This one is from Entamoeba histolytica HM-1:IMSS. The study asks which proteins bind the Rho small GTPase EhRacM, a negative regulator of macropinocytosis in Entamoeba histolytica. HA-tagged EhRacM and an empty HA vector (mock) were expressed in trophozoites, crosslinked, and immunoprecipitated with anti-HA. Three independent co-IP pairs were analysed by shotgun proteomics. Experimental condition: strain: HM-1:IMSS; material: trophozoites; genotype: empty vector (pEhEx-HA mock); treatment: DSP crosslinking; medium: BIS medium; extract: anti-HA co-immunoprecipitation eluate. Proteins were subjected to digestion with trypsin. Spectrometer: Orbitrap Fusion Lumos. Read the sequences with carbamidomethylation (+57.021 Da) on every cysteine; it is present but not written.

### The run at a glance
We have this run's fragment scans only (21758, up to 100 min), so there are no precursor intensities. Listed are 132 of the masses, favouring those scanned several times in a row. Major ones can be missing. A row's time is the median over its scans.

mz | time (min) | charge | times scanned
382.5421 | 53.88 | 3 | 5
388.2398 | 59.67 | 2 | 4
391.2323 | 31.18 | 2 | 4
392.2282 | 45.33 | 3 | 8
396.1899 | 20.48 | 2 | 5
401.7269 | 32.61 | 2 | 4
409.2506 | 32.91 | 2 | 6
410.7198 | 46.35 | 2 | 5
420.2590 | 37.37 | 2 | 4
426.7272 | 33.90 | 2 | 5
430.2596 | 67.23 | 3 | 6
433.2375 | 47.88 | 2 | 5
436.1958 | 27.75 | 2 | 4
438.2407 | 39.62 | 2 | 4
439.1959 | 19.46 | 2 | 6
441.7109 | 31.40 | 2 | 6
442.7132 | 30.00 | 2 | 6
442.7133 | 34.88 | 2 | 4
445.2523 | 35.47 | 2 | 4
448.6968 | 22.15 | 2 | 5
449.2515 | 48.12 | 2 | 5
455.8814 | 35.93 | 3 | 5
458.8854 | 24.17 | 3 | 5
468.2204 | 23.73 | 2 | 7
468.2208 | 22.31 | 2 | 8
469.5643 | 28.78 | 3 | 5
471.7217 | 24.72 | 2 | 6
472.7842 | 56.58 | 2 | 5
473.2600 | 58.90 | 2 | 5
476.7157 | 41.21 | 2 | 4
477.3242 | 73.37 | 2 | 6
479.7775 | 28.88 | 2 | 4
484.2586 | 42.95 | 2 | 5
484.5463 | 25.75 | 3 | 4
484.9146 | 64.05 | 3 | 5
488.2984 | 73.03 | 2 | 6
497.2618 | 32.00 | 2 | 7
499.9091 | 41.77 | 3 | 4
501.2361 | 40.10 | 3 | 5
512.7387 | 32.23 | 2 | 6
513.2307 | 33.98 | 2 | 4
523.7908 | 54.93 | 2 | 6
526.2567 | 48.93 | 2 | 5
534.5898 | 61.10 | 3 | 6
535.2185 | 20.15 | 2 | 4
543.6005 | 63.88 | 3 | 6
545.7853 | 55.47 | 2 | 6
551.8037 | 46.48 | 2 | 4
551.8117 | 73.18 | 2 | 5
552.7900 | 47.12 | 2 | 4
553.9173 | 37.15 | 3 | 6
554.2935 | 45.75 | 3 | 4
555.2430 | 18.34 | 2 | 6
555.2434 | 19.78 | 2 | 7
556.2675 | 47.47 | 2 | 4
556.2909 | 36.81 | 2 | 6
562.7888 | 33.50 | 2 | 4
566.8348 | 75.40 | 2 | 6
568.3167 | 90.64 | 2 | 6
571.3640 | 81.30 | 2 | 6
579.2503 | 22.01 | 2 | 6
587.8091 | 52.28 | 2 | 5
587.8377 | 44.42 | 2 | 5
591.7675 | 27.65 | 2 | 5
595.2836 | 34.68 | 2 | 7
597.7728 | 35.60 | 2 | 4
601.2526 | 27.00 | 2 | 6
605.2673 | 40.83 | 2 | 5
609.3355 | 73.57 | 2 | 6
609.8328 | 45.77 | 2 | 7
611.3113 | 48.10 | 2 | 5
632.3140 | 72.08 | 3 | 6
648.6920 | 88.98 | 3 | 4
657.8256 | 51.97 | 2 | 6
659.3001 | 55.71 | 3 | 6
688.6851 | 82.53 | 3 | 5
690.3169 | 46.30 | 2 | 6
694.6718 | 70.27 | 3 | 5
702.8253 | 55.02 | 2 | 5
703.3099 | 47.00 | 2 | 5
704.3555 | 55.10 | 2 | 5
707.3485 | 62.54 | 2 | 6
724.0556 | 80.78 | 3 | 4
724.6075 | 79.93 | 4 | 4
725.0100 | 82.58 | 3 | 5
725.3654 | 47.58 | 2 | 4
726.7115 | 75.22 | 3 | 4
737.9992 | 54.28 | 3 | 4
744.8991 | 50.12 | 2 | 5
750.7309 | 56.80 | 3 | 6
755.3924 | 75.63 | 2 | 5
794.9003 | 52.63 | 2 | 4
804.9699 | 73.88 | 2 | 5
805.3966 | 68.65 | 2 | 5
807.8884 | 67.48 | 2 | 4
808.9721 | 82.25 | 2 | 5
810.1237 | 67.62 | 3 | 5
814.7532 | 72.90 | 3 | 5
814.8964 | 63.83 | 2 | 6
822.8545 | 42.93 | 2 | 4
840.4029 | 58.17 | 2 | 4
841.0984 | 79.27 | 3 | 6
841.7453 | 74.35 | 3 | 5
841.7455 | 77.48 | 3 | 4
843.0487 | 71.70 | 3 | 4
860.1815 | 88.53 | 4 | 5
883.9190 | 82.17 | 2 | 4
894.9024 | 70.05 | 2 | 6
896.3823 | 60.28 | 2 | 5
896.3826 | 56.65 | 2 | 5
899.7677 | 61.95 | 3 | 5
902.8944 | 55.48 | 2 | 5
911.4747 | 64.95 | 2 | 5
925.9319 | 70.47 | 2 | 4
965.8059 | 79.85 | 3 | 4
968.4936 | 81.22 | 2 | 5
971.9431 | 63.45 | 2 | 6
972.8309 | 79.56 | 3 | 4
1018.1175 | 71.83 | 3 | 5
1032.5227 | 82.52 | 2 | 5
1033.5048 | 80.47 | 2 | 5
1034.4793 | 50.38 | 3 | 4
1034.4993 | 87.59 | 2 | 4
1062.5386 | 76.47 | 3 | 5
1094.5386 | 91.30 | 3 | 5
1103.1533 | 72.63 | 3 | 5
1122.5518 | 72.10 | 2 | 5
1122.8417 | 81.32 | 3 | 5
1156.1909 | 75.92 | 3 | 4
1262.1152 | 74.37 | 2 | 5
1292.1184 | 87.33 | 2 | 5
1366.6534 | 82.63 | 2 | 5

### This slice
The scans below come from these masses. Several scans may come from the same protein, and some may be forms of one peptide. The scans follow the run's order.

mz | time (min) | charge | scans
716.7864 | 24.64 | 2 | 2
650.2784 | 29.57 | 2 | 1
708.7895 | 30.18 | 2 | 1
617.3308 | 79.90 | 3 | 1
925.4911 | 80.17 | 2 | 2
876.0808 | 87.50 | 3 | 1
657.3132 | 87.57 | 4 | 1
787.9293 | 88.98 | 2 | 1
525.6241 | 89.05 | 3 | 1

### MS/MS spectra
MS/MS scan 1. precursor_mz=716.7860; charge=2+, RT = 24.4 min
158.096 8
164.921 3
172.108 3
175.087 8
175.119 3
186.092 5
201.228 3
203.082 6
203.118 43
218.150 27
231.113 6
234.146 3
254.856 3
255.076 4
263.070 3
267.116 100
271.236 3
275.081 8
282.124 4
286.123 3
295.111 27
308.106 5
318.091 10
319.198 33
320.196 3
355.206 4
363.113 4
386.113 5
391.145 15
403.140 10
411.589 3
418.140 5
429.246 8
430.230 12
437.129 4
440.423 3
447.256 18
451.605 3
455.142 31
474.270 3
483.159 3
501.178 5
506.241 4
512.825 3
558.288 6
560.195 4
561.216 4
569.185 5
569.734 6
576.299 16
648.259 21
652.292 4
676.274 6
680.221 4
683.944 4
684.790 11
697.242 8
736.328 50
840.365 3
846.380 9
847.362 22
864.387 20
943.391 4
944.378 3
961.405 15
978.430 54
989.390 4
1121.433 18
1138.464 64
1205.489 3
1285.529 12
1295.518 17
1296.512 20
Fragment matches:
mz,ion
218.150,y2
231.113,b2-CH4SO
267.116,a2
275.081,int CN
295.111,b2
308.106,int FC
319.198,y3
391.145,b3-CH4SO
403.140,int CNQ
418.140,int QCE
429.246,y4-H2O
430.230,y4-NH3
437.129,b3-H2O
447.256,y4
455.142,b3
558.288,y5-H2O
561.216,y9-NH3²⁺
569.185,b4
569.734,y9²⁺
576.299,y5
680.221,b5-NH3
684.790,p-CH4SO²⁺
697.242,b5
736.328,y6
846.380,y7-H2O
847.362,y7-NH3
864.387,y7
961.405,y8-NH3
978.430,y8
1121.433,y9-NH3
1138.464,y9
1285.529,y10
Peptide matches:
#1 M(+15.99)FCNQCEQTAK - high, 99%
Source protein: Hydroxylamine reductase, putative (EHI_004600, A0A8U0WP49)

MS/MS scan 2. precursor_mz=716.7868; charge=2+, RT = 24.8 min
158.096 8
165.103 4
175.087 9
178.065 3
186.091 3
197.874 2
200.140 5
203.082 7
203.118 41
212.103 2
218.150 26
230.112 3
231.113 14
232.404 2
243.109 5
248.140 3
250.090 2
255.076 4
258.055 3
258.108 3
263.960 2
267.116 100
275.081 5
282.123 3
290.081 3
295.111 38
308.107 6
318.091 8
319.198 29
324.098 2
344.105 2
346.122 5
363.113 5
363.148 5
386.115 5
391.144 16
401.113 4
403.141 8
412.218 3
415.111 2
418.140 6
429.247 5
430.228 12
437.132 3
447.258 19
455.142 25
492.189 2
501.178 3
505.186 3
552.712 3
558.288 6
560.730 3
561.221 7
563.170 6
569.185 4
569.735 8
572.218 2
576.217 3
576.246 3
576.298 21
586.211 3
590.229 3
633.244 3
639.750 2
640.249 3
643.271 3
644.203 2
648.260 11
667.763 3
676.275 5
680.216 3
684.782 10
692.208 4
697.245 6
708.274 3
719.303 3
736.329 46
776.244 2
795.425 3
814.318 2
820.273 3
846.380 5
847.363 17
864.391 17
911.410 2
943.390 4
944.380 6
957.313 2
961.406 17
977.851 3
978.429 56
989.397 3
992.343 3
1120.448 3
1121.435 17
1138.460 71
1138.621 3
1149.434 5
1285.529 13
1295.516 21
Same precursor as scan 1 and at about the same time. Shared peaks include scan 1's y4, y5, y6, y7, y8, y9, y9²⁺ and y10.
Fragment matches:
mz,ion
200.140,y2-H2O
212.103,int QT-H2O
218.150,y2
230.112,int QT
231.113,b2-CH4SO
243.109,int NQ
258.108,int EQ
267.116,a2
275.081,int CN
290.081,int CE
295.111,b2
308.107,int FC
319.198,y3
391.144,b3-CH4SO
403.141,int CNQ
418.140,int QCE
429.247,y4-H2O
430.228,y4-NH3
437.132,b3-H2O
447.258,y4
455.142,b3
505.186,b4-CH4SO
558.288,y5-H2O
560.730,y9-H2O²⁺
561.221,y9-NH3²⁺
563.170,int CNQC
569.185,b4
569.735,y9²⁺
576.298,y5
633.244,b5-CH4SO
643.271,y10²⁺
680.216,b5-NH3
684.782,p-CH4SO²⁺
697.245,b5
708.274,p-NH3²⁺
719.303,y6-NH3
736.329,y6
846.380,y7-H2O
847.363,y7-NH3
864.391,y7
961.406,y8-NH3
978.429,y8
1120.448,y9-H2O
1121.435,y9-NH3
1138.460,y9
1285.529,y10
Peptide matches:
#1 M(+15.99)FCNQCEQTAK - high, 99%
Source protein: Hydroxylamine reductase, putative (EHI_004600, A0A8U0WP49)

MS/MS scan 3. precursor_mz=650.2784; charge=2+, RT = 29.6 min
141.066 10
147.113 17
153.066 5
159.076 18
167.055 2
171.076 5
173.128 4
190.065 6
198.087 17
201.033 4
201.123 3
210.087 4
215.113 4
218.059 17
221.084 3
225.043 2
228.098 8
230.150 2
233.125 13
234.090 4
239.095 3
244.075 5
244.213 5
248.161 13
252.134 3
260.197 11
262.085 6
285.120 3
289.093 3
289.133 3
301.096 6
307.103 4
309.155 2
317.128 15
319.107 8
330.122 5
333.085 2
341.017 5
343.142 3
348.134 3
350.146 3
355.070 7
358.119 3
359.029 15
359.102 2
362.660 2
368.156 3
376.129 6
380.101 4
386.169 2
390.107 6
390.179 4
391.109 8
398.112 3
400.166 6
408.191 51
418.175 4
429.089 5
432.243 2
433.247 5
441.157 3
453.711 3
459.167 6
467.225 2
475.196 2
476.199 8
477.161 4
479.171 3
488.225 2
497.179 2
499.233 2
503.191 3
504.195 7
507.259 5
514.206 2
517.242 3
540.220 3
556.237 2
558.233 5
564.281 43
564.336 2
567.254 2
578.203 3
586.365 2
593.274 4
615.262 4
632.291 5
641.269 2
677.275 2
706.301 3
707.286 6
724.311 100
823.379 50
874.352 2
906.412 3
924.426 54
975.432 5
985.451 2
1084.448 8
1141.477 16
Fragment matches:
mz,ion
141.066,b2-H2O
147.113,y1
159.076,b2
173.128,int TV-CO
190.065,int GC-CO
198.087,b3-H2O
201.123,int TV
218.059,int GC
230.150,y2-H2O
234.090,int CT-CO
244.075,int CT-H2O
248.161,y2
262.085,int CT
301.096,int TGC-H2O
317.128,int VCG
319.107,int TGC
348.134,a4
358.119,b4-H2O
362.660,y6²⁺
376.129,b4
390.179,y3-H2O
408.191,y3
418.175,int GCTV
453.711,y8-H2O²⁺
459.167,b5-H2O
477.161,int CGVC
507.259,y4
558.233,b6-H2O
564.281,y5
641.269,p-H2O²⁺
706.301,y6-H2O
707.286,y6-NH3
724.311,y6
823.379,y7
874.352,b9-H2O
906.412,y8-H2O
924.426,y8
1084.448,y9
1141.477,y10
Peptide matches:
#1 GTGCTVCGVCTK - high, 99%
Source protein: Hydroxylamine reductase, putative (EHI_004600, A0A8U0WP49)

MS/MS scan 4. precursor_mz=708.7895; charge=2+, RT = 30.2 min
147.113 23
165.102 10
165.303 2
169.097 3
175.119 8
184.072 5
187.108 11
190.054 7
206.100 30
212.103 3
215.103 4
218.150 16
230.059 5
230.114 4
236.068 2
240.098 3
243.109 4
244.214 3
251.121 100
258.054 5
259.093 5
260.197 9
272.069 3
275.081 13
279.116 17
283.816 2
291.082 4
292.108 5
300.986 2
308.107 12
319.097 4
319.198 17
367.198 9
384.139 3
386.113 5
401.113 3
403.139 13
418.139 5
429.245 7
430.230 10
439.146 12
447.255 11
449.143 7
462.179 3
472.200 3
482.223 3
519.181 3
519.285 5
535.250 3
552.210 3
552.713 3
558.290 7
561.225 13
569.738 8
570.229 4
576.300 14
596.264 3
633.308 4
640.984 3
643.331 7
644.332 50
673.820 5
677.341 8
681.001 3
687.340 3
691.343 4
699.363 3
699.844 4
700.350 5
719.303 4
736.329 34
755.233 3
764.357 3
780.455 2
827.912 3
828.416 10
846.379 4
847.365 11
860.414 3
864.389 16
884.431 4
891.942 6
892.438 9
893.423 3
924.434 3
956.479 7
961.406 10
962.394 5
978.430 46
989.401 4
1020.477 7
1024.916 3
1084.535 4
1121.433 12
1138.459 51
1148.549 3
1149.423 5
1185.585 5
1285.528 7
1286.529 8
Compared with scan 1, this peptide measures about 15.99 Da lighter. Shared peaks include scan 1's y4, y5, y6, y7, y8, y9, y9²⁺ and y10. Moved by the same mass: that scan's b2 to 279.116, b3 to 439.146.
Fragment matches:
mz,ion
147.113,y1
212.103,int QT-H2O
218.150,y2
230.114,int QT
243.109,int NQ
251.121,a2
275.081,int CN
279.116,b2
308.107,int FC
319.198,y3
403.139,int CNQ
418.139,int QCE
429.245,y4-H2O
430.230,y4-NH3
439.146,b3
447.255,y4
558.290,y5-H2O
561.225,y9-NH3²⁺
569.738,y9²⁺
576.300,y5
719.303,y6-NH3
736.329,y6
846.379,y7-H2O
847.365,y7-NH3
864.389,y7
961.406,y8-NH3
978.430,y8
1121.433,y9-NH3
1138.459,y9
1285.528,y10
1286.529,y10 M+1
Peptide matches:
#1 MFCNQCEQTAK - high, 99%
Source protein: Hydroxylamine reductase, putative (EHI_004600, A0A8U0WP49)

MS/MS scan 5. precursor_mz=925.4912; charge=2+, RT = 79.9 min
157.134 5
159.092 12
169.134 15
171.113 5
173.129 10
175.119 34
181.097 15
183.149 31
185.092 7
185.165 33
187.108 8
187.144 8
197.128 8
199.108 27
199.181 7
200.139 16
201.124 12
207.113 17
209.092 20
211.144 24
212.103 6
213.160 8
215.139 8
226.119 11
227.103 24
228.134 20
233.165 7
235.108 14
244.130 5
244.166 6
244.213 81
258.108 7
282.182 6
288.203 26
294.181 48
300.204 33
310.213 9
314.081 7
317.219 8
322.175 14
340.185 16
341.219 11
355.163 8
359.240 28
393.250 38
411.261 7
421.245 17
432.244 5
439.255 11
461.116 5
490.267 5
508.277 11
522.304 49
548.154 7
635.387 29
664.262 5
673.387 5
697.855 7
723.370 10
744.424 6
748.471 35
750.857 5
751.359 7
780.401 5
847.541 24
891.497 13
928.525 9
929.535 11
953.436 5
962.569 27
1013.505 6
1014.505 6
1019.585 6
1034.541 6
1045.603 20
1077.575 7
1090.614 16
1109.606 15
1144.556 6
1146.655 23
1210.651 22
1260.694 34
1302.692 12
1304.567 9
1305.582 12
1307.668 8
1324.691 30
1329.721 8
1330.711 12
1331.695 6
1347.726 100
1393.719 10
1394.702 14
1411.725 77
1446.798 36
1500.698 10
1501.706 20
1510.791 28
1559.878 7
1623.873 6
Fragment matches:
mz,ion
175.119,y1
199.108,a2
209.092,b2-H2O
227.103,b2
288.203,y2
310.213,int PIV
322.175,b3-H2O
340.185,b3
359.240,y3
411.261,a4
421.245,b4-H2O
439.255,b4
508.277,b5-H2O
522.304,y4
635.387,y5
697.855,y12-NH3²⁺
723.370,b7-H2O
748.471,y6
847.541,y7
962.569,y8
1045.603,y9-CH4SO
1109.606,y9
1146.655,y10-CH4SO
1210.651,y10
1260.694,y11-CH4SO
1307.668,y11-NH3
1324.691,y11
1347.726,y12-CH4SO
1393.719,y12-H2O
1394.702,y12-NH3
1411.725,y12
1446.798,y13-CH4SO
1510.791,y13
1559.878,y14-CH4SO
1623.873,y14
Peptide matches:
#1 EPIVSNTM(+15.99)DVLIYALR - high, 99%
Source protein: Hydroxylamine reductase, putative (EHI_004600, A0A8U0WP49)

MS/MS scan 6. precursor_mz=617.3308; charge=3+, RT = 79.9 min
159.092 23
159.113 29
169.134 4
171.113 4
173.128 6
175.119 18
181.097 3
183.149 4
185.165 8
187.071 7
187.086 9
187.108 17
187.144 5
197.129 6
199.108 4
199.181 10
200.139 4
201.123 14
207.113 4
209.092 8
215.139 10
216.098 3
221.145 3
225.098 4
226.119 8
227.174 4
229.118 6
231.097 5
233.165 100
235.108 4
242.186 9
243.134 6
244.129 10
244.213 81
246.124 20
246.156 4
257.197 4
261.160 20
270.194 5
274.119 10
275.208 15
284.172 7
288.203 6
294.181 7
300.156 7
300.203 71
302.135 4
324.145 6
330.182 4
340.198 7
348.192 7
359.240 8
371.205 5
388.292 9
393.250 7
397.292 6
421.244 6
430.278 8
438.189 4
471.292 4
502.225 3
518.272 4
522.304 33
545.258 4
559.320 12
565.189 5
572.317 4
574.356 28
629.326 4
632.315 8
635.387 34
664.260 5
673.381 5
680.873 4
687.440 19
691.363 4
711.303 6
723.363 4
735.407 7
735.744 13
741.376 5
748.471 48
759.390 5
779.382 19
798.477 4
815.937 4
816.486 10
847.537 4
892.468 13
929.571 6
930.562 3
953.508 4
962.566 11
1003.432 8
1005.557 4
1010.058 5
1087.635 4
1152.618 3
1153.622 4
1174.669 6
The same neutral mass as scan 5, in a different charge state and at about the same time. Shared peaks include scan 5's y1, y2, y3, y4, y5, y6, y7 and y8.
Fragment matches:
mz,ion
175.119,y1
199.108,a2
209.092,b2-H2O
270.194,y2-H2O
288.203,y2
359.240,y3
421.244,b4-H2O
522.304,y4
635.387,y5
723.363,b7-H2O
741.376,b7
748.471,y6
847.537,y7
962.566,y8
1003.432,b9
Peptide matches:
#1 EPIVSNTM(+15.99)DVLIYALR - high, 99%
Source protein: Hydroxylamine reductase, putative (EHI_004600, A0A8U0WP49)

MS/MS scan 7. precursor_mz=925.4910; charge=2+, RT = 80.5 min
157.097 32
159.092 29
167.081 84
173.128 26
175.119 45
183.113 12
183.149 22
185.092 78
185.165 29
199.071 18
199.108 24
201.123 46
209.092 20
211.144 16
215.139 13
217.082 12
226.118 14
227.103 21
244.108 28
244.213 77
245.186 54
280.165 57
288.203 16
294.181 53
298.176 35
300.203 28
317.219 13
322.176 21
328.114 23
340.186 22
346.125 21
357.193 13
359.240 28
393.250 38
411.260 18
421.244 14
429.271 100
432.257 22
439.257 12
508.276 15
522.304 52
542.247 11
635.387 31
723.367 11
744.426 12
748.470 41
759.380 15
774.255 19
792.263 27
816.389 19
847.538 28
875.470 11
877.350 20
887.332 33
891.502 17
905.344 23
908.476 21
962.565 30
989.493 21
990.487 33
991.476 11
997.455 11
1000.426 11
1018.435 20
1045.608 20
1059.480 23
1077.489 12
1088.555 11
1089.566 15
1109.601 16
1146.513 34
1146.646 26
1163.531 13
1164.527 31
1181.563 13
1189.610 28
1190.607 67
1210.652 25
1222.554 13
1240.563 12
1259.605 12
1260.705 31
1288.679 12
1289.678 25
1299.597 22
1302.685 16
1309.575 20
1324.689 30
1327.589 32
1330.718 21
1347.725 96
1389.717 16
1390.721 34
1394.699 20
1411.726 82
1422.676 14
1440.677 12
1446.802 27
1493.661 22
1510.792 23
The same precursor as scan 5. Recurring here: scan 5's y6, y7, y8, y9, y10, y11, y12 and y13.
Fragment matches:
mz,ion
175.119,y1
199.108,a2
209.092,b2-H2O
227.103,b2
288.203,y2
322.176,b3-H2O
340.186,b3
359.240,y3
411.260,a4
421.244,b4-H2O
439.257,b4
508.276,b5-H2O
522.304,y4
635.387,y5
723.367,b7-H2O
748.470,y6
847.538,y7
962.565,y8
1045.608,y9-CH4SO
1109.601,y9
1146.646,y10-CH4SO
1210.652,y10
1324.689,y11
1347.725,y12-CH4SO
1394.699,y12-NH3
1411.726,y12
1446.802,y13-CH4SO
1510.792,y13
Peptide matches:
#1 EPIVSNTM(+15.99)DVLIYALR - high, 99%
Source protein: Hydroxylamine reductase, putative (EHI_004600, A0A8U0WP49)

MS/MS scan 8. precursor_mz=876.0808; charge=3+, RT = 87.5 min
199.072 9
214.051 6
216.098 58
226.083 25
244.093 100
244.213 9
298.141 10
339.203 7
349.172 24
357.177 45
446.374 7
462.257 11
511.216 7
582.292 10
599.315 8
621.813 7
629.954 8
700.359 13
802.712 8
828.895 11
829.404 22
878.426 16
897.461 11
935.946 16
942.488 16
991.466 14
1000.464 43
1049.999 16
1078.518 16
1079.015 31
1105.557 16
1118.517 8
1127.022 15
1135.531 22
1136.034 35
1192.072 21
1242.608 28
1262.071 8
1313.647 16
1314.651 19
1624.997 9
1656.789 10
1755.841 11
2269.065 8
Fragment matches:
mz,ion
216.098,a2
226.083,b2-H2O
244.093,b2
349.172,y3
357.177,b3
462.257,y4
511.216,b5-NH3
582.292,y5-NH3
599.315,y5
621.813,y10²⁺
700.359,y6
828.895,y14²⁺
829.404,y7
878.426,y15²⁺
935.946,y16²⁺
942.488,y8
991.466,y17-H2O²⁺
1000.464,y17²⁺
1049.999,y18²⁺
1078.518,y19²⁺
1079.015,y19²⁺ M+1
1105.557,y9
1127.022,y20-NH3²⁺
1135.531,y20²⁺
1136.034,y20²⁺ M+1
1192.072,y21²⁺
1242.608,y10
1313.647,y11
1314.651,y11 M+1
1656.789,y14
1755.841,y15
Peptide matches:
#1 NELNGVEDVEDVAHYIETHLSDK - high, 99%
Source protein: Hydroxylamine reductase, putative (EHI_004600, A0A8U0WP49)

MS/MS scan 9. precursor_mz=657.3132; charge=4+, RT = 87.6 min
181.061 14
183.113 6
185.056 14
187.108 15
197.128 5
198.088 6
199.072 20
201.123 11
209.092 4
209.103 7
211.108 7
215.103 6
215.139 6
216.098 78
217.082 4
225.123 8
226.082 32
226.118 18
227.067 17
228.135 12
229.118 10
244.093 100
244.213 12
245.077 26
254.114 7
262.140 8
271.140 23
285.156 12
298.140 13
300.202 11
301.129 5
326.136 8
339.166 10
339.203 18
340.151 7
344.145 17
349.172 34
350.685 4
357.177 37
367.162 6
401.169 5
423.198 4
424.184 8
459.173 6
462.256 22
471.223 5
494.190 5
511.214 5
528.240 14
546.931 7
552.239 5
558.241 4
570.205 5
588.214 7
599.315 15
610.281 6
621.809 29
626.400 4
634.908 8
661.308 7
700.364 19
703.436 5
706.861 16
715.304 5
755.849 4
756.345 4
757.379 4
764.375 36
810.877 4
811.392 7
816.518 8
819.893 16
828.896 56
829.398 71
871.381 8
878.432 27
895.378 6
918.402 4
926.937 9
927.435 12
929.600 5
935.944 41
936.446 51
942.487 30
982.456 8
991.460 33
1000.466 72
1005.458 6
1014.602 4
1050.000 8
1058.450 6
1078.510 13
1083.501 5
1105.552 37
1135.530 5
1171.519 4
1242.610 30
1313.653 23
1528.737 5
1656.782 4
The same neutral mass as scan 8, in a different charge state and at about the same time. The peaks in common include that scan's y14, y14²⁺, y15²⁺, y16²⁺, y17²⁺, y18²⁺, y19²⁺ and y20²⁺.
Fragment matches:
mz,ion
183.113,int LS-H2O
187.108,int DV-CO
201.123,int LS
209.103,int AH
211.108,int VE-H2O
215.103,int DV
216.098,a2
217.082,int ED-CO
226.082,b2-H2O
227.067,b2-NH3
228.135,int LN
229.118,int VE
244.093,b2
245.077,int ED
262.140,y2
271.140,int NGV
285.156,int LNG
301.129,int HY
326.136,int VED-H2O
339.166,b3-H2O
340.151,b3-NH3
344.145,int VED
349.172,y3
350.685,y6²⁺
357.177,b3
401.169,int GVED
423.198,int DVAH
459.173,int DVED
462.256,y4
471.223,b4
511.214,b5-NH3
528.240,b5
599.315,y5
610.281,b6-NH3
621.809,y10²⁺
700.364,y6
706.861,y12²⁺
756.345,b7
764.375,y13²⁺
811.392,y7-H2O
819.893,y14-H2O²⁺
828.896,y14²⁺
829.398,y7
871.381,b8
878.432,y15²⁺
926.937,y16-H2O²⁺
927.435,y16-NH3²⁺
935.944,y16²⁺
936.446,y16²⁺ M+1
942.487,y8
991.460,y17-H2O²⁺
1000.466,y17²⁺
1005.458,b18-H2O²⁺
1050.000,y18²⁺
1078.510,y19²⁺
1105.552,y9
1135.530,y20²⁺
1242.610,y10
1313.653,y11
1656.782,y14
Peptide matches:
#1 NELNGVEDVEDVAHYIETHLSDK - high, 99%
Source protein: Hydroxylamine reductase, putative (EHI_004600, A0A8U0WP49)

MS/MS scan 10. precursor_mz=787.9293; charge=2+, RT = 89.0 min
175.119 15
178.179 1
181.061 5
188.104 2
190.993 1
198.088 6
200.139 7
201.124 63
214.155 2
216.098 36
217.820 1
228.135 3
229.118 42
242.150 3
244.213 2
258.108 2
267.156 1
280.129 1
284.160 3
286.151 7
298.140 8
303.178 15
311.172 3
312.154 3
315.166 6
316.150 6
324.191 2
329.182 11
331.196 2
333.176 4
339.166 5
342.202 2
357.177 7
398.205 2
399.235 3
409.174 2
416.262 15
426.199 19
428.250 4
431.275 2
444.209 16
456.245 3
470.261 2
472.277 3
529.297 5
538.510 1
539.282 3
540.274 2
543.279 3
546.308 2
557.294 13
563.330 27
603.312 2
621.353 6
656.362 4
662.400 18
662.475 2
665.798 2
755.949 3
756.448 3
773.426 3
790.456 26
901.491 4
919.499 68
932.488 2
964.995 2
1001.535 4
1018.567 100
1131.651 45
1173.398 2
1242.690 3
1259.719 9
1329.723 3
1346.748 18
Fragment matches:
mz,ion
175.119,y1
188.104,int SQ-CO
198.088,int SQ-H2O
200.139,int QV-CO
201.124,a2
214.155,int QI-CO
216.098,int SQ
228.135,int QV
229.118,b2
242.150,int QI
258.108,int EQ
286.151,y2-NH3
298.140,b3-H2O
303.178,y2
311.172,int ISQ-H2O
316.150,b3
324.191,int IVE-H2O
329.182,int ISQ
339.166,int VEQ-H2O
342.202,int IVE
357.177,int VEQ
399.235,y3-NH3
416.262,y3
426.199,b4-H2O
428.250,int SQIV
444.209,b4
456.245,int VEQV
470.261,int QIVE
529.297,a5
539.282,b5-H2O
546.308,y4-NH3
557.294,b5
563.330,y4
621.353,y10-H2O²⁺
656.362,b6
662.400,y5
773.426,y6-NH3
790.456,y6
901.491,y7-H2O
919.499,y7
1001.535,y8-NH3
1018.567,y8
1131.651,y9
1242.690,y10-NH3
1259.719,y10
1329.723,y11-NH3
1346.748,y11
Peptide matches:
#1 DISQIVEQVFIQR - high, 99%
Source protein: Hydroxylamine reductase, putative (EHI_004600, A0A8U0WP49)

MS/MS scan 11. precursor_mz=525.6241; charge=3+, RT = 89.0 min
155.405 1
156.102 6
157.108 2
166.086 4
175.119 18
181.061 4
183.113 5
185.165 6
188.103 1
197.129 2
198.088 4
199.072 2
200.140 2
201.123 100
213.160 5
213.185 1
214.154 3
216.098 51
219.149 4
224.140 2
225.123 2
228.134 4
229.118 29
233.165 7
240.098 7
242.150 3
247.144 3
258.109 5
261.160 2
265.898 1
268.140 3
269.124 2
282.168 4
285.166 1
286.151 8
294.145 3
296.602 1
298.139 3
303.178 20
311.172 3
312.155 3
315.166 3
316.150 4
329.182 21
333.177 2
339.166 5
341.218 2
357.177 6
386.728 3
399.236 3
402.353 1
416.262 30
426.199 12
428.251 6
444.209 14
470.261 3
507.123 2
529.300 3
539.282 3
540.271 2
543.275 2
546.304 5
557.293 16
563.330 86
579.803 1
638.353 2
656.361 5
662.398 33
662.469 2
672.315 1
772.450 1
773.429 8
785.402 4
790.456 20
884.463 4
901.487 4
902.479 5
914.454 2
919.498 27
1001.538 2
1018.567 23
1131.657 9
The same neutral mass as scan 10, in a different charge state and at about the same time. The peaks in common include scan 10's y2, y3, y4, y5, y6, y7, y8 and y9.
Fragment matches:
mz,ion
157.108,y1-H2O
175.119,y1
185.165,int IV-CO
188.103,int SQ-CO
198.088,int SQ-H2O
200.140,int QV-CO
201.123,a2
213.160,int IV
214.154,int QI-CO
216.098,int SQ
219.149,int VF-CO
228.134,int QV
229.118,b2
233.165,int FI-CO
240.098,int EQ-H2O
242.150,int QI
247.144,int VF
258.109,int EQ
261.160,int FI
282.168,y4²⁺
285.166,y2-H2O
286.151,y2-NH3
298.139,b3-H2O
303.178,y2
311.172,int ISQ-H2O
316.150,b3
329.182,int ISQ
339.166,int VEQ-H2O
341.218,int QIV
357.177,int VEQ
399.236,y3-NH3
416.262,y3
426.199,b4-H2O
428.251,int SQIV
444.209,b4
470.261,int QIVE
529.300,a5
539.282,b5-H2O
540.271,b5-NH3
546.304,y4-NH3
557.293,b5
563.330,y4
638.353,b6-H2O
656.361,b6
662.398,y5
773.429,y6-NH3
785.402,b7
790.456,y6
901.487,y7-H2O
902.479,y7-NH3
919.498,y7
1001.538,y8-NH3
1018.567,y8
1131.657,y9
Peptide matches:
#1 DISQIVEQVFIQR - high, 99%
Source protein: Hydroxylamine reductase, putative (EHI_004600, A0A8U0WP49)

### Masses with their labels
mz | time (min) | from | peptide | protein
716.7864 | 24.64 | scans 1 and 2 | M(+15.99)FCNQCEQTAK | Hydroxylamine reductase, putative (A0A8U0WP49)
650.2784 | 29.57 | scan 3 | GTGCTVCGVCTK | Hydroxylamine reductase, putative (A0A8U0WP49)
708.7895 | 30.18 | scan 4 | MFCNQCEQTAK | Hydroxylamine reductase, putative (A0A8U0WP49)
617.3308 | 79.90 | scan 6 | EPIVSNTM(+15.99)DVLIYALR | Hydroxylamine reductase, putative (A0A8U0WP49)
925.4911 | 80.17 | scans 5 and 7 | EPIVSNTM(+15.99)DVLIYALR | Hydroxylamine reductase, putative (A0A8U0WP49)
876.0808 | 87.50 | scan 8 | NELNGVEDVEDVAHYIETHLSDK | Hydroxylamine reductase, putative (A0A8U0WP49)
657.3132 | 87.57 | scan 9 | NELNGVEDVEDVAHYIETHLSDK | Hydroxylamine reductase, putative (A0A8U0WP49)
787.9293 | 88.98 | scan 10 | DISQIVEQVFIQR | Hydroxylamine reductase, putative (A0A8U0WP49)
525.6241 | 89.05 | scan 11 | DISQIVEQVFIQR | Hydroxylamine reductase, putative (A0A8U0WP49)

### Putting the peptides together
- Scans 1, 2, 3, 4, 5, 6, 7, 8, 9, 10 and 11: 5 peptides of Hydroxylamine reductase, putative (EHI_004600, A0A8U0WP49). These scans cover residues 4-42, 83-95 and 105-127 of its 539 residues.